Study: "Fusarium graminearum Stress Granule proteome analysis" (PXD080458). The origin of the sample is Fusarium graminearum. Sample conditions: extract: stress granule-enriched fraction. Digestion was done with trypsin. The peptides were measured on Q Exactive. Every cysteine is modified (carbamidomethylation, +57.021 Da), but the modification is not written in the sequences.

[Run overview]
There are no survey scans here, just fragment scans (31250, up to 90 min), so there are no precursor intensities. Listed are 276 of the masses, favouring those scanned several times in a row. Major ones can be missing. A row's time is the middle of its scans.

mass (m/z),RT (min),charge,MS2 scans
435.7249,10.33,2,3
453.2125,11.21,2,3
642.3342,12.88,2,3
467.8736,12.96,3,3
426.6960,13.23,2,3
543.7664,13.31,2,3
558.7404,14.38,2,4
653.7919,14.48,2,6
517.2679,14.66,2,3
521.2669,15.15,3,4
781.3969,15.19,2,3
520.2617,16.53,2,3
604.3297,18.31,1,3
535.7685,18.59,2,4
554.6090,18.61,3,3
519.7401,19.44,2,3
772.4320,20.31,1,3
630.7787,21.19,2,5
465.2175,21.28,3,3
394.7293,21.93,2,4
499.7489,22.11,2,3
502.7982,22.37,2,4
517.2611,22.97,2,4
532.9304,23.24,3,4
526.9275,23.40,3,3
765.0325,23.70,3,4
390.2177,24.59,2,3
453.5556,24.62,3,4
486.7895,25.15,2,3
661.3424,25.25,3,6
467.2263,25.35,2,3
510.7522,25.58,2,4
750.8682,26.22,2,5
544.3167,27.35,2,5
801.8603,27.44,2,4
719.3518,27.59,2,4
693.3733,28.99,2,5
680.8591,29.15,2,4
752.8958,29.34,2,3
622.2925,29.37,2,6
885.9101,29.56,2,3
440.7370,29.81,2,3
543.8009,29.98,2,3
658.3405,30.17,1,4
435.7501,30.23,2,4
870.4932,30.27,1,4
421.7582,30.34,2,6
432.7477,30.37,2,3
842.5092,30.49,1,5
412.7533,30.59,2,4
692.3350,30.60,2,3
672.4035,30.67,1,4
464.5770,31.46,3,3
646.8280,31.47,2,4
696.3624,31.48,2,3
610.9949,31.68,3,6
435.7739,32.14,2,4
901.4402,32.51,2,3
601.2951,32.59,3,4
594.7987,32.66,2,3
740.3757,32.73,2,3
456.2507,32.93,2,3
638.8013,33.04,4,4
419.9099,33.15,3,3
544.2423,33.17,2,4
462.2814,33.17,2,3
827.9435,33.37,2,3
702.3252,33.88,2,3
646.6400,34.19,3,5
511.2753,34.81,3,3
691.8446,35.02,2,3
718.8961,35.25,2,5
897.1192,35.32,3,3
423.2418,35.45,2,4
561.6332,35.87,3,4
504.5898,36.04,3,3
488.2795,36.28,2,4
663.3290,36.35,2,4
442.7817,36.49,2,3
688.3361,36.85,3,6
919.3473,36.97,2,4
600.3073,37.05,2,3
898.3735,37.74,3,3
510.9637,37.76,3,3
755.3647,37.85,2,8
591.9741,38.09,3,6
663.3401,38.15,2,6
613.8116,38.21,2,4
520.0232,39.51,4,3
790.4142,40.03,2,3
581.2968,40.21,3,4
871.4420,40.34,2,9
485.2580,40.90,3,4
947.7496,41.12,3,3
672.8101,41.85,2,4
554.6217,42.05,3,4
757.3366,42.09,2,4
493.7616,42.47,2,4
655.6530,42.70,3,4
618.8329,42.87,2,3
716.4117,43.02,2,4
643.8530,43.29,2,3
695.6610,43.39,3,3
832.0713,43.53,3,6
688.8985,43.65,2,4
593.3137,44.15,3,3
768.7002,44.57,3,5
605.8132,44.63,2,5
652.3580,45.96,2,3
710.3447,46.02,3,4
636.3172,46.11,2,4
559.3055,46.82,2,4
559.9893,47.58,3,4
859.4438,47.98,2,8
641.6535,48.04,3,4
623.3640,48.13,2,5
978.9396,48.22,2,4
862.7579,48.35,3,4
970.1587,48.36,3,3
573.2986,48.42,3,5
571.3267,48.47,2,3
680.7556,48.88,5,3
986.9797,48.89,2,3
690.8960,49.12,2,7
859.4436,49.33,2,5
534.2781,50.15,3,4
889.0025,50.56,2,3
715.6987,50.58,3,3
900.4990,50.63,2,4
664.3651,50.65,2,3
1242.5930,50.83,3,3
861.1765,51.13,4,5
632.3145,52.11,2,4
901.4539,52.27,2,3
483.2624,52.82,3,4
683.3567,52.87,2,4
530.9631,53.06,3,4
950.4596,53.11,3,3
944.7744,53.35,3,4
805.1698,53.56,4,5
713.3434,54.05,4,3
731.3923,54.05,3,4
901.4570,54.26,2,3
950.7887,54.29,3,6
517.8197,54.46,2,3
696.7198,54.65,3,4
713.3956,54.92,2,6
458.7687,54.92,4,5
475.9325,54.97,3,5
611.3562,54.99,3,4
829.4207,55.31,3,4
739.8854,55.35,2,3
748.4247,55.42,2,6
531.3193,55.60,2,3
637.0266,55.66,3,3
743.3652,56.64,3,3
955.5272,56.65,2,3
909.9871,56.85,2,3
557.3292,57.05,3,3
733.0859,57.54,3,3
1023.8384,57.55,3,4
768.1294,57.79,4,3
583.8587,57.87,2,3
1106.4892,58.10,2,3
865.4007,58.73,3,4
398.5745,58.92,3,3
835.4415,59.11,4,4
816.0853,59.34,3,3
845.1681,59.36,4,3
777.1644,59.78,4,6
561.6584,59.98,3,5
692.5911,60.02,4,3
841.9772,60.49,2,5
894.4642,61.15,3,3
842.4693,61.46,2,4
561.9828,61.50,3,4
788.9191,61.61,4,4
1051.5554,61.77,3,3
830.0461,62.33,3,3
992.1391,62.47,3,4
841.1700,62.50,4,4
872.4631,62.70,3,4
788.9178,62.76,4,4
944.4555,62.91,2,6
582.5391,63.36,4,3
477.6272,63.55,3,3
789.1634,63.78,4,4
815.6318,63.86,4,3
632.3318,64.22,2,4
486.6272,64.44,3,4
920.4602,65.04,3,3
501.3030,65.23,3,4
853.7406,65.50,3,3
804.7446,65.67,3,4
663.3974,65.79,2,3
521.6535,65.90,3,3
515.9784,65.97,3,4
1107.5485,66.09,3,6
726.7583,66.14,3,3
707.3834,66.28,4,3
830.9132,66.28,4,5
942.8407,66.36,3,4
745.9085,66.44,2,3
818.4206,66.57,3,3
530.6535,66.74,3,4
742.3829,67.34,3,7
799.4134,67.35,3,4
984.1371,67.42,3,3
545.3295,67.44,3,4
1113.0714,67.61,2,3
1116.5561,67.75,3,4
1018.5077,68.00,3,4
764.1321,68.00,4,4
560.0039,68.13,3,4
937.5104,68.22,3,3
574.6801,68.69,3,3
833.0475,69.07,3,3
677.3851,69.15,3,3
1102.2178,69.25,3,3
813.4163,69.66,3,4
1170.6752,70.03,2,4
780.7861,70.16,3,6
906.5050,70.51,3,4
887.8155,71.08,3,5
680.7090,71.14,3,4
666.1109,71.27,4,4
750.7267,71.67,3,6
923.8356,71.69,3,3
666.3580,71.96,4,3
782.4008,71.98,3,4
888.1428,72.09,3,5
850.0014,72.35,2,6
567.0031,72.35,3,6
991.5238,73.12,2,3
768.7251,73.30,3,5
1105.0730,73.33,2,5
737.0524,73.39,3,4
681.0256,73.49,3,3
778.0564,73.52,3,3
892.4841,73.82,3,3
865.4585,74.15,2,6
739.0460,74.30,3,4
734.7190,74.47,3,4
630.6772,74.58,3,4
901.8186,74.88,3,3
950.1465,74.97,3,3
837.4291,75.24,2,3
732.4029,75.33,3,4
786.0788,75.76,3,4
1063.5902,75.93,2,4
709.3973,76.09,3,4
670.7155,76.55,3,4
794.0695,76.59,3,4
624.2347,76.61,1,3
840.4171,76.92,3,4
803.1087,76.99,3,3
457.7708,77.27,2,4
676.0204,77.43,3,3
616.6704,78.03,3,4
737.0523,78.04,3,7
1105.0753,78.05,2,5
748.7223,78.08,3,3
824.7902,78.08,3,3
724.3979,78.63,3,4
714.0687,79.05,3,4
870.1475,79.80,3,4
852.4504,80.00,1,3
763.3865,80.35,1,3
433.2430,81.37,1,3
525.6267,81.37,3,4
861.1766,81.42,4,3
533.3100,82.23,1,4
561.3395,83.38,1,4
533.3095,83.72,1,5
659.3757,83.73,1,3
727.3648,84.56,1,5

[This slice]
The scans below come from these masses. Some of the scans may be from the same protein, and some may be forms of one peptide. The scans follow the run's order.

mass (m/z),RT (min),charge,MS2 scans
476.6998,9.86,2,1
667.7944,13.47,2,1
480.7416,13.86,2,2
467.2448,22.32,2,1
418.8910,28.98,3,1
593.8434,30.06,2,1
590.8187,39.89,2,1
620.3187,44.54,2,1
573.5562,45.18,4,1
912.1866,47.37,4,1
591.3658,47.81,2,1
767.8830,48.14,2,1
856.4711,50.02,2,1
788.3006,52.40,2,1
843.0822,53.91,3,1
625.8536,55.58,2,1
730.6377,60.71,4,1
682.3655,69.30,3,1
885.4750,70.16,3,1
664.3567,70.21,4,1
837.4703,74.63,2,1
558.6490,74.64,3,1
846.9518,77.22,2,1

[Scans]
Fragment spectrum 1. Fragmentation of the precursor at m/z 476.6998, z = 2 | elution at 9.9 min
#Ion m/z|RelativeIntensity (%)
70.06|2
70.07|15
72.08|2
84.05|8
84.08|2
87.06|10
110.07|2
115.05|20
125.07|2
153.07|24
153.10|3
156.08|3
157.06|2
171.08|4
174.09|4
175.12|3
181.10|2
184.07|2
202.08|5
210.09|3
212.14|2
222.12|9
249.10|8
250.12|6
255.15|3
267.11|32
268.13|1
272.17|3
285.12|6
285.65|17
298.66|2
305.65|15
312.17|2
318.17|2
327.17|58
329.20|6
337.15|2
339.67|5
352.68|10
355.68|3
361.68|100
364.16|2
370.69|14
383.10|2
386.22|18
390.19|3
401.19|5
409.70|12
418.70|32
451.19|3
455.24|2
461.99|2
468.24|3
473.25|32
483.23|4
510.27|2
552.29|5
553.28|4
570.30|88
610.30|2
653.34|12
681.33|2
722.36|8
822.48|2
Peptide call: unassigned

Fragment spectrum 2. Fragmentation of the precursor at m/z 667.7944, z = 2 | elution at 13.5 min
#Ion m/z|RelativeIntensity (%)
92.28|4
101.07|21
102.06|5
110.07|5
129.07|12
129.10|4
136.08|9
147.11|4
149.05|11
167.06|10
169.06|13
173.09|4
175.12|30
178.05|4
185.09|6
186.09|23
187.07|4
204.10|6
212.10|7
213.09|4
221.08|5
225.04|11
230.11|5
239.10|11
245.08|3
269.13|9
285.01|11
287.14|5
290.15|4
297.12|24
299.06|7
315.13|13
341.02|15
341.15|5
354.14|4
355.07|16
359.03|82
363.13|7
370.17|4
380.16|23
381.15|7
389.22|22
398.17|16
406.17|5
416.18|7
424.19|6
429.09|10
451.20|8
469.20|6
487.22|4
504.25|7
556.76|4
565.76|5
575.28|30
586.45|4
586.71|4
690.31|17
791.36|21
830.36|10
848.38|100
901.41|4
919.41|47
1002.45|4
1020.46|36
Peptide call: EGQTAGTDADVDR - very strong, 99%
Fragment annotation: 101.07 immonium Q, 102.06 a1, 129.07 int AG, 169.06 b2-18, 173.09 int TA, 175.12 y1, 186.09 int GQ, 187.07 b2, 212.10 int QT-18, 230.11 int QT, 287.14 a3, 290.15 y2, 297.12 b3-18, 315.13 b3, 389.22 y3, 398.17 b4-18, 416.18 b4, 469.20 b5-18, 487.22 b5, 504.25 y4, 565.76 y11-18(2+), 575.28 y5, 690.31 y6, 791.36 y7, 830.36 y8-18, 848.38 y8, 901.41 y9-18, 919.41 y9, 1002.45 y10-18, 1020.46 y10

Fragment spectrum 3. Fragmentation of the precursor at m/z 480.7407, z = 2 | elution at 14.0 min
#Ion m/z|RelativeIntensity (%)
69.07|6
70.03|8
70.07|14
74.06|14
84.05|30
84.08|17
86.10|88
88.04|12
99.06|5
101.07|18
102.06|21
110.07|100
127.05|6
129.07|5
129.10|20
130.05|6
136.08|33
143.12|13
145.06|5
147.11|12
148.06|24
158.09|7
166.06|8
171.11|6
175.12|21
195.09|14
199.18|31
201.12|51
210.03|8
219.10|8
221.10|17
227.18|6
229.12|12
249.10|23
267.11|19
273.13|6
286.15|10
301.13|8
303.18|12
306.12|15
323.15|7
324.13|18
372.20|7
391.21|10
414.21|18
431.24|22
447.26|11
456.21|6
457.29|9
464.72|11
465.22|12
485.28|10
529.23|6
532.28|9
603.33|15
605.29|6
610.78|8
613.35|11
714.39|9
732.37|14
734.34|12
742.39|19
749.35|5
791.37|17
Peptide call: DLEATQQR - very strong, 99%
Fragment annotation: 74.06 immonium T, 84.05 immonium E-18, 86.10 immonium L/I, 88.04 a1, 101.07 immonium Q, 102.06 immonium E, 158.09 y1-17, 175.12 y1, 201.12 a2, 229.12 b2, 286.15 y2-17, 303.18 y2, 414.21 y3-17, 431.24 y3, 532.28 y4, 603.33 y5, 732.37 y6

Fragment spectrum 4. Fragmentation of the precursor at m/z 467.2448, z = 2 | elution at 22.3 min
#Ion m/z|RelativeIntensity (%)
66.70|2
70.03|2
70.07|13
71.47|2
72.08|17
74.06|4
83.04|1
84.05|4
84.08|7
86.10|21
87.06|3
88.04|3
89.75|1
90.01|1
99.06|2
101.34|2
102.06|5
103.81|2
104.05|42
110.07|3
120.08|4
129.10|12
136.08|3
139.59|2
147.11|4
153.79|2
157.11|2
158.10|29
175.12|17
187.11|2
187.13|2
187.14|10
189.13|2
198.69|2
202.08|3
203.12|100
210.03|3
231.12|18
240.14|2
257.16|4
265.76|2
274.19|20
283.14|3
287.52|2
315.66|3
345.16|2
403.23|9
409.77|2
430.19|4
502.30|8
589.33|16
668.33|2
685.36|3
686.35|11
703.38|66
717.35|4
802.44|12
Peptide call: MVNSVEVR - very strong, 99%
Fragment annotation: 72.08 immonium V, 84.05 immonium E-18, 87.06 immonium N, 102.06 immonium E, 104.05 immonium M, 157.11 y1-18, 175.12 y1, 187.11 int SV, 202.08 int NS, 203.12 a2, 231.12 b2, 257.16 y2-17, 274.19 y2, 345.16 b3, 403.23 y3, 430.19 int NSVE, 502.30 y4, 589.33 y5, 685.36 y6-18, 686.35 y6-17, 703.38 y6, 802.44 y7

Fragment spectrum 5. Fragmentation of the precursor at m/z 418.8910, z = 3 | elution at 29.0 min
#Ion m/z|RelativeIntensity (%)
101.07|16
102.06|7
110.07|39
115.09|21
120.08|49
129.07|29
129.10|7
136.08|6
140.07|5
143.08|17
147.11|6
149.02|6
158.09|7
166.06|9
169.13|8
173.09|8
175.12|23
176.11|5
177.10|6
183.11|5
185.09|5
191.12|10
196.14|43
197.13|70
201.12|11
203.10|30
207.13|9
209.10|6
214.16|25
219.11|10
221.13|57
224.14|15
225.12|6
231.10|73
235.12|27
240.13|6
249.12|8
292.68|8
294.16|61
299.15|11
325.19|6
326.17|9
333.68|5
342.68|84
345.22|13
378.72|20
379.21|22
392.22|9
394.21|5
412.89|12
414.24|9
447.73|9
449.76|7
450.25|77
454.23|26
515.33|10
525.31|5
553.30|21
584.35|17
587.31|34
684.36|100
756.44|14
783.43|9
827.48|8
Peptide call: QITEVPHAGFR - very strong, 99%
Fragment annotation: 101.07 a1, 102.06 immonium E, 110.07 immonium H, 120.08 immonium F, 129.07 int AG, 158.09 y1-17, 169.13 int VP-28, 175.12 y1, 197.13 int VP, 203.10 int TE-28, 207.13 int PH-28, 209.10 int HA, 214.16 a2, 224.14 b2-18, 225.12 b2-17, 231.10 int TE, 235.12 int PH, 294.16 y5(2+), 325.19 b3-18, 326.17 b3-17, 342.68 y6(2+), 379.21 y3, 392.22 y7(2+), 394.21 b7-18(2+), 412.89 prec-18(3+), 447.73 y8-18(2+), 450.25 y4, 454.23 b4-18, 553.30 b5-18, 587.31 y5, 684.36 y6, 783.43 y7

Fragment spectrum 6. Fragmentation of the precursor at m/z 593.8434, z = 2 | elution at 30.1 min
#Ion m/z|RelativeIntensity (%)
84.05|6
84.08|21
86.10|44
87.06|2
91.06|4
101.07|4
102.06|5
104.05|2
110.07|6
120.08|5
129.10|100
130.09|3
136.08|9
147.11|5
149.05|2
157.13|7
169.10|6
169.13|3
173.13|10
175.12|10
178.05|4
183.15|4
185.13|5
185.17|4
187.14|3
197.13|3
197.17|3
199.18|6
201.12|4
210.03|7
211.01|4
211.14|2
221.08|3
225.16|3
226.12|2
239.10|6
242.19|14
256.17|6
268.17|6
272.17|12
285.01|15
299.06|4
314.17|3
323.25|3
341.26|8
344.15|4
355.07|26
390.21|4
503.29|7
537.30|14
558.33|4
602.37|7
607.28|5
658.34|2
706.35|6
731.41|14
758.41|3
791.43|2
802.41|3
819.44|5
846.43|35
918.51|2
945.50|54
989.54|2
Peptide call: LKVDEVIQSR - very strong, 99%
Fragment annotation: 84.05 immonium E-18, 84.08 immonium K-17, 86.10 immonium L/I, 101.07 immonium Q, 102.06 immonium E, 175.12 y1, 225.16 b2-17, 242.19 b2, 323.25 b3-18, 341.26 b3, 344.15 int VDE, 390.21 y3, 503.29 y4, 537.30 y9(2+), 602.37 y5, 731.41 y6, 846.43 y7, 945.50 y8

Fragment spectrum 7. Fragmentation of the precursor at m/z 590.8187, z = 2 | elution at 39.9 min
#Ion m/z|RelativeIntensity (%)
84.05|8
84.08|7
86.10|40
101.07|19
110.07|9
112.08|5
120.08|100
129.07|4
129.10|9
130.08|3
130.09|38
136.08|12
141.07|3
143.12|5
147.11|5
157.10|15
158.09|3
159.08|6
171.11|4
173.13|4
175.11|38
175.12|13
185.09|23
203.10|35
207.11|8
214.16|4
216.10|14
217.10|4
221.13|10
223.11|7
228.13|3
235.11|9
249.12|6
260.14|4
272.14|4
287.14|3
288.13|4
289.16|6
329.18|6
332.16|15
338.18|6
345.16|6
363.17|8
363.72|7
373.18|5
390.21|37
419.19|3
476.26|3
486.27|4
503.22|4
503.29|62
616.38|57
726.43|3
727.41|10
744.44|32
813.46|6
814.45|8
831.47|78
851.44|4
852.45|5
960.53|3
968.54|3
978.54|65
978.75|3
Peptide call: TTFSQIITNR - very strong, 99%
Fragment annotation: 84.05 immonium Q-17, 86.10 immonium L/I, 101.07 immonium Q, 120.08 immonium F, 158.09 y1-17, 175.11 a2, 175.12 y1, 185.09 b2-18, 203.10 b2, 207.11 int FS-28, 216.10 int SQ, 217.10 int FS-18, 221.13 int TF-28, 235.11 int FS, 249.12 int TF, 272.14 y2-17, 289.16 y2, 329.18 int SQI, 332.16 b3-18, 345.16 int FSQ-18, 363.17 int FSQ, 363.72 y6-18(2+), 373.18 y3-17, 390.21 y3, 419.19 b4-18, 486.27 y4-17, 503.29 y4, 616.38 y5, 726.43 y6-18, 727.41 y6-17, 744.44 y6, 813.46 y7-18, 814.45 y7-17, 831.47 y7, 960.53 y8-18, 978.54 y8

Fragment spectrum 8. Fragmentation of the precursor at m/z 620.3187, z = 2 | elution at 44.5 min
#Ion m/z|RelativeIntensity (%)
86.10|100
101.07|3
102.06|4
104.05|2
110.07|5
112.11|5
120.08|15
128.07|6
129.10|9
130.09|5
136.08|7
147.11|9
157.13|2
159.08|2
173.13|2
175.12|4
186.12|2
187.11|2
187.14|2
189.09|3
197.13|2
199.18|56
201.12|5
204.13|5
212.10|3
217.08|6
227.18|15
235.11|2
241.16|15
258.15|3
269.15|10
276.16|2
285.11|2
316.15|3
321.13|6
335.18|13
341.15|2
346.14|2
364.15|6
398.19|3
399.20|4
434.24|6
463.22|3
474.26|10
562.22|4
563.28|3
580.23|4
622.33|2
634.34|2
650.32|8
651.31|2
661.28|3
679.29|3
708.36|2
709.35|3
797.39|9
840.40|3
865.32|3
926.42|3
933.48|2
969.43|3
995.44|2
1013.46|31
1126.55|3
Peptide call: IISEFSEVMGK - very strong, 99%
Fragment annotation: 86.10 immonium L/I, 102.06 immonium E, 104.05 immonium M, 120.08 immonium F, 129.10 y1-18, 130.09 y1-17, 147.11 y1, 173.13 int IS-28, 186.12 y2-18, 187.11 y2-17, 189.09 int SE-28, 199.18 a2, 201.12 int IS, 204.13 y2, 217.08 int SE, 227.18 b2, 235.11 int FS, 316.15 int SEV, 335.18 y3, 346.14 int SEF-18, 364.15 int SEF, 399.20 y7(2+), 434.24 y4, 463.22 int FSEV, 563.28 y5, 650.32 y6, 797.39 y7, 926.42 y8, 1013.46 y9, 1126.55 y10

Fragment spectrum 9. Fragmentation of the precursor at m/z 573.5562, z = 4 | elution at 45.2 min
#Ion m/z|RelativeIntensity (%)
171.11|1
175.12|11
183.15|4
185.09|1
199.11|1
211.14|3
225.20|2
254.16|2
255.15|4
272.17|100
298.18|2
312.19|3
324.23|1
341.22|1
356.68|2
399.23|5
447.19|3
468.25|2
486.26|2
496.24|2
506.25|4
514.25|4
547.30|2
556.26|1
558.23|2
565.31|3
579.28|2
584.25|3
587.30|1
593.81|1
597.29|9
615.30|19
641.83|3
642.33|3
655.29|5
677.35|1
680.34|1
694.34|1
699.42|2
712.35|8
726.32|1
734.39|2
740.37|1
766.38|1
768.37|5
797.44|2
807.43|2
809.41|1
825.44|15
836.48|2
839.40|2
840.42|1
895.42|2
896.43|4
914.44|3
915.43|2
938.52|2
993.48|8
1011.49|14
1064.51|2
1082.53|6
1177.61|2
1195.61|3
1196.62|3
Peptide call: TPISSEPILAPSFDHALKDPR - very strong, 98%
Fragment annotation: 171.11 a2, 175.12 y1, 183.15 int PI-28, 185.09 int PS, 199.11 b2, 211.14 int PI, 254.16 y2-18, 255.15 y2-17, 272.17 y2, 298.18 int PIS, 312.19 b3, 324.23 int PIL, 399.23 b4, 447.19 int PSFD, 468.25 b5-18, 486.26 b5, 514.25 int PISSE, 584.25 int PSFDH, 587.30 a6, 597.29 b6-18, 615.30 b6, 641.83 y11(2+), 642.33 y11(2+) iso1, 655.29 int PSFDHA, 677.35 y12(2+), 694.34 b7-18, 699.42 y6, 712.35 b7, 797.44 a8, 807.43 b8-18, 825.44 b8, 836.48 y7, 938.52 b9

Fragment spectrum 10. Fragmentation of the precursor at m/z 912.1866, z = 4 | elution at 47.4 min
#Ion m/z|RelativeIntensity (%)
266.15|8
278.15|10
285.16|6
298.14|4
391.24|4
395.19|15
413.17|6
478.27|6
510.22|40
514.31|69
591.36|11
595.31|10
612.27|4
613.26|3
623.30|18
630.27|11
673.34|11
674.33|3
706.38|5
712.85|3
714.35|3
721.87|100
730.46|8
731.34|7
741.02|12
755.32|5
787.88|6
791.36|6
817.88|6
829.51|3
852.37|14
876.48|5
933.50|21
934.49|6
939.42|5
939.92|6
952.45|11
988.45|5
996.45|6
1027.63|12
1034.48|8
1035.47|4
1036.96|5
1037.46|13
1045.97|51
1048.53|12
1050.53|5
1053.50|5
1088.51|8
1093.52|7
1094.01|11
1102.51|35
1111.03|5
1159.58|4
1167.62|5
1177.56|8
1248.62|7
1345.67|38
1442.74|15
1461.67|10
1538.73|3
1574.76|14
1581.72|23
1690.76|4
Peptide call: VNATEDPKDSAQSHTPPAEDLPPAEDGGLDLSLMK - very strong, 99%
Fragment annotation: 266.15 int PPA, 278.15 y2, 285.16 b3, 298.14 int PAE, 391.24 y3, 395.19 int PPAE, 413.17 int PAED, 478.27 y4, 510.22 int PPAED, 591.36 y5, 612.27 b6-18, 623.30 int PPAEDL, 630.27 b6, 673.34 y13(2+), 706.38 y6, 721.87 y14(2+), 791.36 b15(2+), 876.48 y8, 933.50 y9, 952.45 b9-18, 988.45 b19(2+), 1036.96 b20-18(2+), 1037.46 b20-17(2+), 1045.97 b20(2+), 1048.53 y10, 1093.52 b21-18(2+), 1094.01 b21-17(2+), 1102.51 b21(2+), 1159.58 y11-18, 1177.56 y11, 1248.62 y12, 1345.67 y13, 1442.74 y14, 1461.67 b29-18(2+), 1581.72 b15

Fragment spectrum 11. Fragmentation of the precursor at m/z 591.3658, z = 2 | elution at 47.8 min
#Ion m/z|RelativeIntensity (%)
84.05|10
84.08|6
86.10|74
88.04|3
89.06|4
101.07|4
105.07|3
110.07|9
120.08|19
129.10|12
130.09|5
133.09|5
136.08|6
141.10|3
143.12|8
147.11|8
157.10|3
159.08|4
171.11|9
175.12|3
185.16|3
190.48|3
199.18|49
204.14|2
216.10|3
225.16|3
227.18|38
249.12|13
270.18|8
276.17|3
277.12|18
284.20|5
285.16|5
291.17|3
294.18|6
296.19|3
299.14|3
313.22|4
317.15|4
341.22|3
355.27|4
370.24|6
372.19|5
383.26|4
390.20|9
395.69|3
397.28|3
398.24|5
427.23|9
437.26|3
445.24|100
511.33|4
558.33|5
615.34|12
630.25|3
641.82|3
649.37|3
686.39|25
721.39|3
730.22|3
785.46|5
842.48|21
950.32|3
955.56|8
Peptide call: LLIGVAGIPGSGK - very strong, 99%
Fragment annotation: 84.08 immonium K-17, 86.10 immonium L/I, 129.10 y1-18, 130.09 y1-17, 143.12 int IG-28, 147.11 y1, 157.10 int GV, 171.11 int IG, 199.18 a2, 204.14 y2, 227.18 b2, 270.18 int IGV, 284.20 int LIG, 285.16 int GVAG, 291.17 y3, 299.14 int PGSG, 341.22 int IGVA, 383.26 int LIGV, 397.28 b4, 427.23 y5-18, 445.24 y5, 558.33 y6, 615.34 y7, 686.39 y8, 785.46 y9, 842.48 y10, 955.56 y11

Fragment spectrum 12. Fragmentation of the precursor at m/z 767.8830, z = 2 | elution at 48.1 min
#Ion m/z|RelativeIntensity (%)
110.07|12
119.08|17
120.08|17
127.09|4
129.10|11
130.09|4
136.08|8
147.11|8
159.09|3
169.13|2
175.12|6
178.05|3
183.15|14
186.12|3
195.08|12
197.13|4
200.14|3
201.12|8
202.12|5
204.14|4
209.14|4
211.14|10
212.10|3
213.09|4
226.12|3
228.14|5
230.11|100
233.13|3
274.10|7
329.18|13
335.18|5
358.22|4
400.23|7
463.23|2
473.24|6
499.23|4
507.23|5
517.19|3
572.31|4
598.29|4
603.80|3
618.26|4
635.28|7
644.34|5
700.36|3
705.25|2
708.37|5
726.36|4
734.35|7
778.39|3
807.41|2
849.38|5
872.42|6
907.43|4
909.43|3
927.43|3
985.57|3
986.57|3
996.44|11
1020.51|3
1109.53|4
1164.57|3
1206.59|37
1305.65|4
Peptide call: TQVPIFDVQGDMGK - very strong, 99%
Fragment annotation: 120.08 immonium F, 129.10 y1-18, 130.09 y1-17, 147.11 y1, 169.13 int VP-28, 183.15 int PI-28, 186.12 y2-18, 197.13 int VP, 200.14 int QV-28, 202.12 a2, 204.14 y2, 211.14 int PI, 212.10 b2-18, 213.09 b2-17, 228.14 int QV, 230.11 b2, 329.18 b3, 335.18 y3, 358.22 int PIF, 473.24 int PIFD, 507.23 y5, 572.31 int PIFDV, 603.80 y11(2+), 618.26 y6-17, 635.28 y6, 734.35 y7, 849.38 y8, 996.44 y9, 1109.53 y10, 1206.59 y11, 1305.65 y12

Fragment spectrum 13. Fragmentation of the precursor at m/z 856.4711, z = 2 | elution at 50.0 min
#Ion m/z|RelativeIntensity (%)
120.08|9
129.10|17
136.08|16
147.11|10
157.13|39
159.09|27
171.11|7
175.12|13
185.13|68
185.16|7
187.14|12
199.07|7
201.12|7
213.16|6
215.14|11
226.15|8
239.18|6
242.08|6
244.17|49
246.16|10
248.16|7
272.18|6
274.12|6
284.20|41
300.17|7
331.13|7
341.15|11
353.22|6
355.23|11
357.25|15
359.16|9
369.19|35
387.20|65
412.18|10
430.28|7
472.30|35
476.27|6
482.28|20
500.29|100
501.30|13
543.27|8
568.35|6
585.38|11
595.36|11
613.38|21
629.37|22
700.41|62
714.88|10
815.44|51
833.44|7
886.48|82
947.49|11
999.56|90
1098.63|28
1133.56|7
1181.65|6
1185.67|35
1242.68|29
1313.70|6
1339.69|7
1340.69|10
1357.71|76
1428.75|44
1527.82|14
Peptide call: AIVAN[Deamidated]GSVLADAGAAAIAR - very strong, 99%
Fragment annotation: 157.13 a2, 171.11 int VA, 175.12 y1, 185.13 b2, 185.16 int IV-28, 213.16 int IV, 246.16 y2, 284.20 b3, 331.13 int AN[Deamidated]GS, 355.23 b4, 359.16 int N[Deamidated]GSV, 430.28 y4, 500.29 y11(2+), 629.37 y7, 700.41 y8, 714.88 y16(2+), 815.44 y9, 886.48 y10, 999.56 y11, 1098.63 y12, 1185.67 y13, 1242.68 y14, 1339.69 y15-18, 1340.69 y15-17, 1357.71 y15, 1428.75 y16, 1527.82 y17

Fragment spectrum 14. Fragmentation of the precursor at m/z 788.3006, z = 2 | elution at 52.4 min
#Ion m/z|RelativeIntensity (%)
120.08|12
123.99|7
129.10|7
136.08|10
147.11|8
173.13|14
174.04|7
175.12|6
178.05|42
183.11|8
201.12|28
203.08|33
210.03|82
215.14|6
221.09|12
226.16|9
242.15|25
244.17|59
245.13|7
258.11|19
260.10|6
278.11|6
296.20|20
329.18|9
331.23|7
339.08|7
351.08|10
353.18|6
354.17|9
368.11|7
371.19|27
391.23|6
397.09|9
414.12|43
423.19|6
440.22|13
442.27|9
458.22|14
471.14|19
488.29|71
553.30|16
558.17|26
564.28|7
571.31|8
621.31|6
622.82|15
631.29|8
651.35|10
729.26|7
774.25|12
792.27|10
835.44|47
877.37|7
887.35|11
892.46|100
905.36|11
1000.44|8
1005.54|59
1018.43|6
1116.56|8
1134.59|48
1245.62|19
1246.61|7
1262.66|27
Peptide call: unidentified
Several fragments fit a peptide of similar m/z: LSIQELGPSYPFPK (2+, m/z 788.42): 147.11 y1, 201.12 b2, 244.17 y2, 391.23 y3, 442.27 b4, 488.29 y4, 651.35 y5, 835.44 y7, 892.46 y8, 1005.54 y9, 1134.59 y10

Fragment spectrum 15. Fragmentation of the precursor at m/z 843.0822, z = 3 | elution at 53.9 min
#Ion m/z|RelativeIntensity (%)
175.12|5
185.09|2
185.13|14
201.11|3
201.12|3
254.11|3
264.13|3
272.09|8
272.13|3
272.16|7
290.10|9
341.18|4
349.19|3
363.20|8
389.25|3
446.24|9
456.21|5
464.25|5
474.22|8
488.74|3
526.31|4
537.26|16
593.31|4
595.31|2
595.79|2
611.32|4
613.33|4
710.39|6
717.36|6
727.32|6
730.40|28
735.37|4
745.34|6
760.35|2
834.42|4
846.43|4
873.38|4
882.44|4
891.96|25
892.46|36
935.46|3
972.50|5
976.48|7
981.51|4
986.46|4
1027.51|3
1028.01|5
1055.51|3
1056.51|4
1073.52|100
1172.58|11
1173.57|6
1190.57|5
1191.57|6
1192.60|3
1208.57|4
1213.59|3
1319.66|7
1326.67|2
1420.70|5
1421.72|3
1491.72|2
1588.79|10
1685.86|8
Peptide call: ALSSDPSSPPPATFVPMDGFHLTR - very strong, 99%
Fragment annotation: 175.12 y1, 185.09 int PS, 185.13 b2, 201.12 int LS, 272.09 int SSD-18, 272.16 b3, 290.10 int SSD, 341.18 b4-18, 363.20 int PPPA, 389.25 y3, 456.21 b5-18, 464.25 int PPPAT, 474.22 b5, 488.74 y8(2+), 526.31 y4, 537.26 y9(2+), 611.32 int PPPATF, 613.33 int PPATFV, 727.32 b8-18, 730.40 y6, 745.34 b8, 834.42 y15-18(2+), 891.96 y16(2+), 892.46 y16(2+) iso1, 935.46 y17(2+), 976.48 y8, 1027.51 y19(2+), 1028.01 y19(2+) iso1, 1055.51 y9-18, 1056.51 y9-17, 1073.52 y9, 1172.58 y10, 1190.57 b13-18, 1191.57 b13-18 iso1, 1208.57 b13, 1319.66 y11, 1420.70 y12, 1491.72 y13, 1588.79 y14, 1685.86 y15

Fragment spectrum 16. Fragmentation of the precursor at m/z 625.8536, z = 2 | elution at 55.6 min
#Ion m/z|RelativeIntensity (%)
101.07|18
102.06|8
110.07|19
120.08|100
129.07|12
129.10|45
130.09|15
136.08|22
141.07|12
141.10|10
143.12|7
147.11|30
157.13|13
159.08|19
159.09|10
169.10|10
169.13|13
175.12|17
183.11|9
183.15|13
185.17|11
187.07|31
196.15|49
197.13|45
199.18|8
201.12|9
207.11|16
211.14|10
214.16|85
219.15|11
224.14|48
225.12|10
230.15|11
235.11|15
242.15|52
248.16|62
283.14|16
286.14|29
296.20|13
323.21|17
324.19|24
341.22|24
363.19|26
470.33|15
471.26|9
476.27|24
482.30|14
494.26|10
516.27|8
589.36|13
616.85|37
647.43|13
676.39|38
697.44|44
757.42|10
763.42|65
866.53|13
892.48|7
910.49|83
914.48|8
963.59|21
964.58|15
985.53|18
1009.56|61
Peptide call: QLVFSSLLDTK - very strong, 99%
Fragment annotation: 101.07 a1, 120.08 immonium F, 129.10 y1-18, 130.09 y1-17, 147.11 y1, 183.11 int SL-18, 201.12 int SL, 207.11 int FS-28, 214.16 a2, 224.14 b2-18, 225.12 b2-17, 230.15 y2-18, 235.11 int FS, 242.15 b2, 248.16 y2, 323.21 b3-18, 324.19 b3-17, 341.22 b3, 363.19 y3, 471.26 b4-17, 476.27 y4, 589.36 y5, 616.85 prec-18(2+), 676.39 y6, 757.42 b7-18, 763.42 y7, 892.48 y8-18, 910.49 y8, 985.53 b9-18, 1009.56 y9

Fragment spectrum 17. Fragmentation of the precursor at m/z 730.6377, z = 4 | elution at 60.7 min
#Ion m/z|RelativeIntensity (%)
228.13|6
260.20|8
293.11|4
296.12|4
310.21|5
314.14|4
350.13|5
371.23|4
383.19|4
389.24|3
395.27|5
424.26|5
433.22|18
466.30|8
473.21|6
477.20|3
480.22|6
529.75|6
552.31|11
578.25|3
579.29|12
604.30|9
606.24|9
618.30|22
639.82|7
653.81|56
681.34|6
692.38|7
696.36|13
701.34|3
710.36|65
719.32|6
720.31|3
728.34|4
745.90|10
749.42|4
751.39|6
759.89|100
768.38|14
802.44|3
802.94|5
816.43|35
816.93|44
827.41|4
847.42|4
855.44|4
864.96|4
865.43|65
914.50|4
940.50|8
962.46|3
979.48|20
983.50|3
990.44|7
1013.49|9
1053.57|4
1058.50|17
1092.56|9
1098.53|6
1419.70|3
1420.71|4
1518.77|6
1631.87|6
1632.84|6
Peptide call: DVQHVLYQDHAIVIPVLNPSEYELK - very strong, 99%
Fragment annotation: 228.13 int VQ, 260.20 y2, 293.11 int EY, 296.12 int PSE-18, 310.21 int VIP, 314.14 int PSE, 371.23 y3-18, 389.24 y3, 424.26 int PVLN, 433.22 y7(2+), 477.20 int PSEY, 480.22 b4, 552.31 y4, 579.29 b5, 606.24 int PSEYE, 618.30 b10(2+), 653.81 b11(2+), 681.34 y5, 692.38 b6, 710.36 b12(2+), 719.32 int PSEYEL, 759.89 b13(2+), 768.38 y6, 816.43 b14(2+), 816.93 b14(2+) iso1, 847.42 y7-18, 855.44 b7, 864.96 b15(2+), 865.43 y7, 914.50 b16(2+), 962.46 y8-17, 979.48 y8, 983.50 b8, 1092.56 y9, 1098.53 b9, 1419.70 b12, 1420.71 b12 iso1, 1518.77 b13

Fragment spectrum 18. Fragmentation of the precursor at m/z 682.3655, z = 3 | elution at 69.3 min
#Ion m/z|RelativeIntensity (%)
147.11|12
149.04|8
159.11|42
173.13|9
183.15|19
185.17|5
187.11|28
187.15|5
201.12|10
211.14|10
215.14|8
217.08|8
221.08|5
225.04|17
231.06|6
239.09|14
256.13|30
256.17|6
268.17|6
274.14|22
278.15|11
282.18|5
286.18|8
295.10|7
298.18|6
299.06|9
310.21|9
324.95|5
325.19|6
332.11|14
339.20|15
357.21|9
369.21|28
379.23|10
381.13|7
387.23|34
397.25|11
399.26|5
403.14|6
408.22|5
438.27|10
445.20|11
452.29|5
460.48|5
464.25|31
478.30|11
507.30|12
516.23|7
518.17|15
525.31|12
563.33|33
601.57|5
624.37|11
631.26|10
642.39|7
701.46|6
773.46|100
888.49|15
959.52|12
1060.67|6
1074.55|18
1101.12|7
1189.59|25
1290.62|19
Peptide call: SVSIVGVLTDDADPIVSVMK - very strong, 99%
Fragment annotation: 147.11 y1, 159.11 a2, 173.13 int SI-28, 183.15 int PI-28, 187.11 b2, 187.15 int LT-28, 201.12 int SI, 211.14 int PI, 215.14 int LT, 217.08 int TD, 231.06 int DD, 256.13 b3-18, 256.17 int VGV, 268.17 int VSV-18, 274.14 b3, 278.15 y2, 286.18 int VSV, 310.21 int PIV, 332.11 int TDD, 357.21 int SIVG, 369.21 b4-18, 387.23 y7(2+), 397.25 int PIVS, 399.26 int VSIV, 464.25 y4, 525.31 b6-18, 563.33 y5, 624.37 b7-18, 642.39 b7, 773.46 y7, 888.49 y8, 959.52 y9, 1074.55 y10, 1189.59 y11, 1290.62 y12

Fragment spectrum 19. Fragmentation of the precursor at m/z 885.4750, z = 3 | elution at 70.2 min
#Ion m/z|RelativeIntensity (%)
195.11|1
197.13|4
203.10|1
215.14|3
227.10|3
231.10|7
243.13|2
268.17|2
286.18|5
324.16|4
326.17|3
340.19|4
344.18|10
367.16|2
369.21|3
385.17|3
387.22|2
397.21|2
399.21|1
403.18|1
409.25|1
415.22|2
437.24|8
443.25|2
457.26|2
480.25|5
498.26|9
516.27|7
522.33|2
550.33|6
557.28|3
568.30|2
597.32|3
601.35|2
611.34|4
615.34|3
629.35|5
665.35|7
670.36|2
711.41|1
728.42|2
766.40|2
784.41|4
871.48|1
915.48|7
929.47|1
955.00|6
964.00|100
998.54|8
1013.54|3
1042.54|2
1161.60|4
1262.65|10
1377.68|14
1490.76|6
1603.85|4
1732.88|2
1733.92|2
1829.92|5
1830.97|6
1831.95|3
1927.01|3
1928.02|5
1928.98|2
Peptide call: TAITELVPPELIDTYITNLGTHSR - very strong, 98%
Fragment annotation: 195.11 int PP, 197.13 int VP, 203.10 int TE-28, 215.14 int IT, 227.10 int PE, 231.10 int TE, 243.13 int EL, 268.17 b3-18, 286.18 b3, 324.16 int PPE, 326.17 int ITE-18, 340.19 int PEL, 344.18 int ITE, 369.21 b4-18, 387.22 b4, 399.21 y3, 437.24 int PPEL, 443.25 int TELV, 457.26 int ITEL, 498.26 b5-18, 516.27 b5, 550.33 int PPELI, 557.28 y5, 568.30 int PELID, 601.35 a6, 611.34 b6-18, 629.35 b6, 665.35 int PPELID, 670.36 y6, 728.42 b7, 766.40 y7-18, 784.41 y7, 915.48 y16(2+), 955.00 y17-18(2+), 964.00 y17(2+), 998.54 y9, 1013.54 y18(2+), 1161.60 y10, 1262.65 y11, 1377.68 y12, 1490.76 y13, 1603.85 y14, 1732.88 y15, 1927.01 y17, 1928.02 y17 iso1

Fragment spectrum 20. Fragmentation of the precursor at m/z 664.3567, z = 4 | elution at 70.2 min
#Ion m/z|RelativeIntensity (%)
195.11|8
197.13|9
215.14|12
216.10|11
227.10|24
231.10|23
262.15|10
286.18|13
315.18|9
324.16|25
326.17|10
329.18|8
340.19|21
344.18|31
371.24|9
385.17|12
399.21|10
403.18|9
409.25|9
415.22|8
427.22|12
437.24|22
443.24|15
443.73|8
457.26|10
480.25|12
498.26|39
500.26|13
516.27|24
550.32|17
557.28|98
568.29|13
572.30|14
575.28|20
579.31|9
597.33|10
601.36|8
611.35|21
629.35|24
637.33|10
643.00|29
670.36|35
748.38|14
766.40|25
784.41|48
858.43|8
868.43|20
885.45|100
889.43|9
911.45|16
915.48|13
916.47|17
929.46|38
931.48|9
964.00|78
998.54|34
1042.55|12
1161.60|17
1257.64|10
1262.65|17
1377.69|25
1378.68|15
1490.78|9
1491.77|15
Same neutral mass as scan 19, at another charge and at about the same time. Shared peaks include that scan's y7, y9, y10, y11, y12, y13, y16(2+) and y17(2+).
Peptide call: TAITELVPPELIDTYITNLGTHSR - very strong, 98%
Fragment annotation: 195.11 int PP, 197.13 int VP, 215.14 int IT, 216.10 int TN, 227.10 int PE, 231.10 int TE, 262.15 y2, 286.18 b3, 324.16 int PPE, 326.17 int ITE-18, 329.18 int ITN, 340.19 int PEL, 344.18 int ITE, 399.21 y3, 415.22 int AITE, 437.24 int PPEL, 443.24 y8(2+), 457.26 int ITEL, 498.26 b5-18, 500.26 y4, 516.27 b5, 550.32 int PPELI, 557.28 y5, 568.29 int PELID, 572.30 y10-18(2+), 601.36 a6, 611.35 b6-18, 629.35 b6, 643.00 y17(3+), 670.36 y6, 766.40 y7-18, 784.41 y7, 858.43 y15-17(2+), 868.43 y8-17, 885.45 y8, 915.48 y16(2+), 964.00 y17(2+), 998.54 y9, 1161.60 y10, 1262.65 y11, 1377.69 y12, 1490.78 y13, 1491.77 y13 iso1

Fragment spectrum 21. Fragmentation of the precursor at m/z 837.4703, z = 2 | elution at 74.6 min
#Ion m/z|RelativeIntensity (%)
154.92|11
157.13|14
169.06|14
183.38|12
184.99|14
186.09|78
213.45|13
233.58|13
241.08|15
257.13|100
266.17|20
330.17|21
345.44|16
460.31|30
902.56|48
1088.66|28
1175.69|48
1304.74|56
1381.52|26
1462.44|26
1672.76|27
Peptide call: GQALESSVESLISLLK - strong, 90%
Fragment annotation: 169.06 b2-17, 186.09 b2, 257.13 b3, 330.17 int LES, 460.31 y4, 902.56 y8, 1088.66 y10, 1175.69 y11, 1304.74 y12

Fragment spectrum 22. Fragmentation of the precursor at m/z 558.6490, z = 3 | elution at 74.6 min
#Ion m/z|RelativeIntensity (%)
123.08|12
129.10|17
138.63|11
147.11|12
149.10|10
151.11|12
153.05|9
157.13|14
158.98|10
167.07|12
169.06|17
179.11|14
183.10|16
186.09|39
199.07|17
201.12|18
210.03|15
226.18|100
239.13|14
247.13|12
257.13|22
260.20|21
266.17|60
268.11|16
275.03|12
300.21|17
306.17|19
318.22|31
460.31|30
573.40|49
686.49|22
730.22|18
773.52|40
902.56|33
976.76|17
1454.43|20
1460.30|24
Same neutral mass as scan 21, in a different charge state and at about the same time. The peaks in common include that scan's b2, b3, y4 and y8.
Peptide call: GQALESSVESLISLLK - very strong, 99%
Fragment annotation: 129.10 y1-18, 147.11 y1, 169.06 b2-17, 186.09 b2, 257.13 b3, 260.20 y2, 460.31 y4, 573.40 y5, 686.49 y6, 773.52 y7, 902.56 y8

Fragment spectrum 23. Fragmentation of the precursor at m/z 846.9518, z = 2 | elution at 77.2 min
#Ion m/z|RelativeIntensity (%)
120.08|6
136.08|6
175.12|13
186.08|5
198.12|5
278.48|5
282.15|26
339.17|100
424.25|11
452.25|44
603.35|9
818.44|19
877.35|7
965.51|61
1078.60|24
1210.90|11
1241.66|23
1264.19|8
Peptide call: no confident match

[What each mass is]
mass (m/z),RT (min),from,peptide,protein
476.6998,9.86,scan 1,unlabelled,-
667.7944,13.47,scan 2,EGQTAGTDADVDR,26S proteasome regulatory subunit 4 homolog (A0A4E9EK80)
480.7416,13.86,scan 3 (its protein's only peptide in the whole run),DLEATQQR,WKF domain-containing protein (A0A2H3FK82) (rests on one peptide)
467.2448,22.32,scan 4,MVNSVEVR,Translation initiation factor eIF2B subunit beta (A0A2H3FF45)
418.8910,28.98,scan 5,QITEVPHAGFR,Translation initiation factor eIF2B subunit beta (A0A2H3FF45)
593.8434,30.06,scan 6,LKVDEVIQSR,Phosphoribulokinase/uridine kinase domain-containing protein (A0A2H3FVS9)
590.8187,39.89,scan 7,TTFSQIITNR,Phosphoribulokinase/uridine kinase domain-containing protein (A0A2H3FVS9)
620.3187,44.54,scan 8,IISEFSEVMGK,NmrA-like domain-containing protein (A0A2H3GFD3)
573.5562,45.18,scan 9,TPISSEPILAPSFDHALKDPR,Phosphoribulokinase/uridine kinase domain-containing protein (A0A2H3FVS9)
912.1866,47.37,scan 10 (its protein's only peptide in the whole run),VNATEDPKDSAQSHTPPAEDLPPAEDGGLDLSLMK,Translation initiation factor IF2/IF5 domain-containing protein (A0A098DBD4) (rests on one peptide)
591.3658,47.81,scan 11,LLIGVAGIPGSGK,Phosphoribulokinase/uridine kinase domain-containing protein (A0A2H3FVS9)
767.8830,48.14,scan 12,TQVPIFDVQGDMGK,NmrA-like domain-containing protein (A0A2H3GFD3)
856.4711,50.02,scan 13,AIVAN[Deamidated]GSVLADAGAAAIAR,Translation initiation factor eIF2B subunit beta (A0A2H3FF45)
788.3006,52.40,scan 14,unlabelled,-
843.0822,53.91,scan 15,ALSSDPSSPPPATFVPMDGFHLTR,Phosphoribulokinase/uridine kinase domain-containing protein (A0A2H3FVS9)
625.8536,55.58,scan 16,QLVFSSLLDTK,NmrA-like domain-containing protein (A0A2H3GFD3)
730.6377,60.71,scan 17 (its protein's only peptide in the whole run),DVQHVLYQDHAIVIPVLNPSEYELK,Uncharacterized protein (A0A2H3H161) (rests on one peptide)
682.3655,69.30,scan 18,SVSIVGVLTDDADPIVSVMK,26S proteasome regulatory subunit 4 homolog (A0A4E9EK80)
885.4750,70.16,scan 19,TAITELVPPELIDTYITNLGTHSR,Translation initiation factor eIF2B subunit beta (A0A2H3FF45)
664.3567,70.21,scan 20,TAITELVPPELIDTYITNLGTHSR,Translation initiation factor eIF2B subunit beta (A0A2H3FF45)
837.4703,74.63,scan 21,GQALESSVESLISLLK,Translation initiation factor eIF2B subunit beta (A0A2H3FF45)
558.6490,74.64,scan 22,GQALESSVESLISLLK,Translation initiation factor eIF2B subunit beta (A0A2H3FF45)
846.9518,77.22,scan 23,unlabelled,-

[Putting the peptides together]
- Scans 2 and 18: 2 peptides of 26S proteasome regulatory subunit 4 homolog (FUG_LOCUS511841, A0A4E9EK80, Gibberella zeae). These scans cover residues 97-109 and 174-193 of its 458 residues.
- Scans 4, 5, 13, 19, 20, 21 and 22: 5 peptides of Translation initiation factor eIF2B subunit beta (FUG_LOCUS34984, A0A2H3FF45, Gibberella zeae). These scans cover residues 21-36, 290-300, 334-352 and 398-429 of its 452 residues.
- Scans 6, 7, 9, 11 and 15: 5 peptides of Phosphoribulokinase/uridine kinase domain-containing protein (FUG_LOCUS34965, A0A2H3FVS9, Gibberella zeae). These scans cover residues 25-47, 52-75, 112-132 and 219-228 of its 236 residues.
- Scans 8, 12 and 16: 3 peptides of NmrA-like domain-containing protein (FUG_LOCUS313252, A0A2H3GFD3, Gibberella zeae). These scans cover residues 110-120, 185-198 and 227-237 of its 305 residues.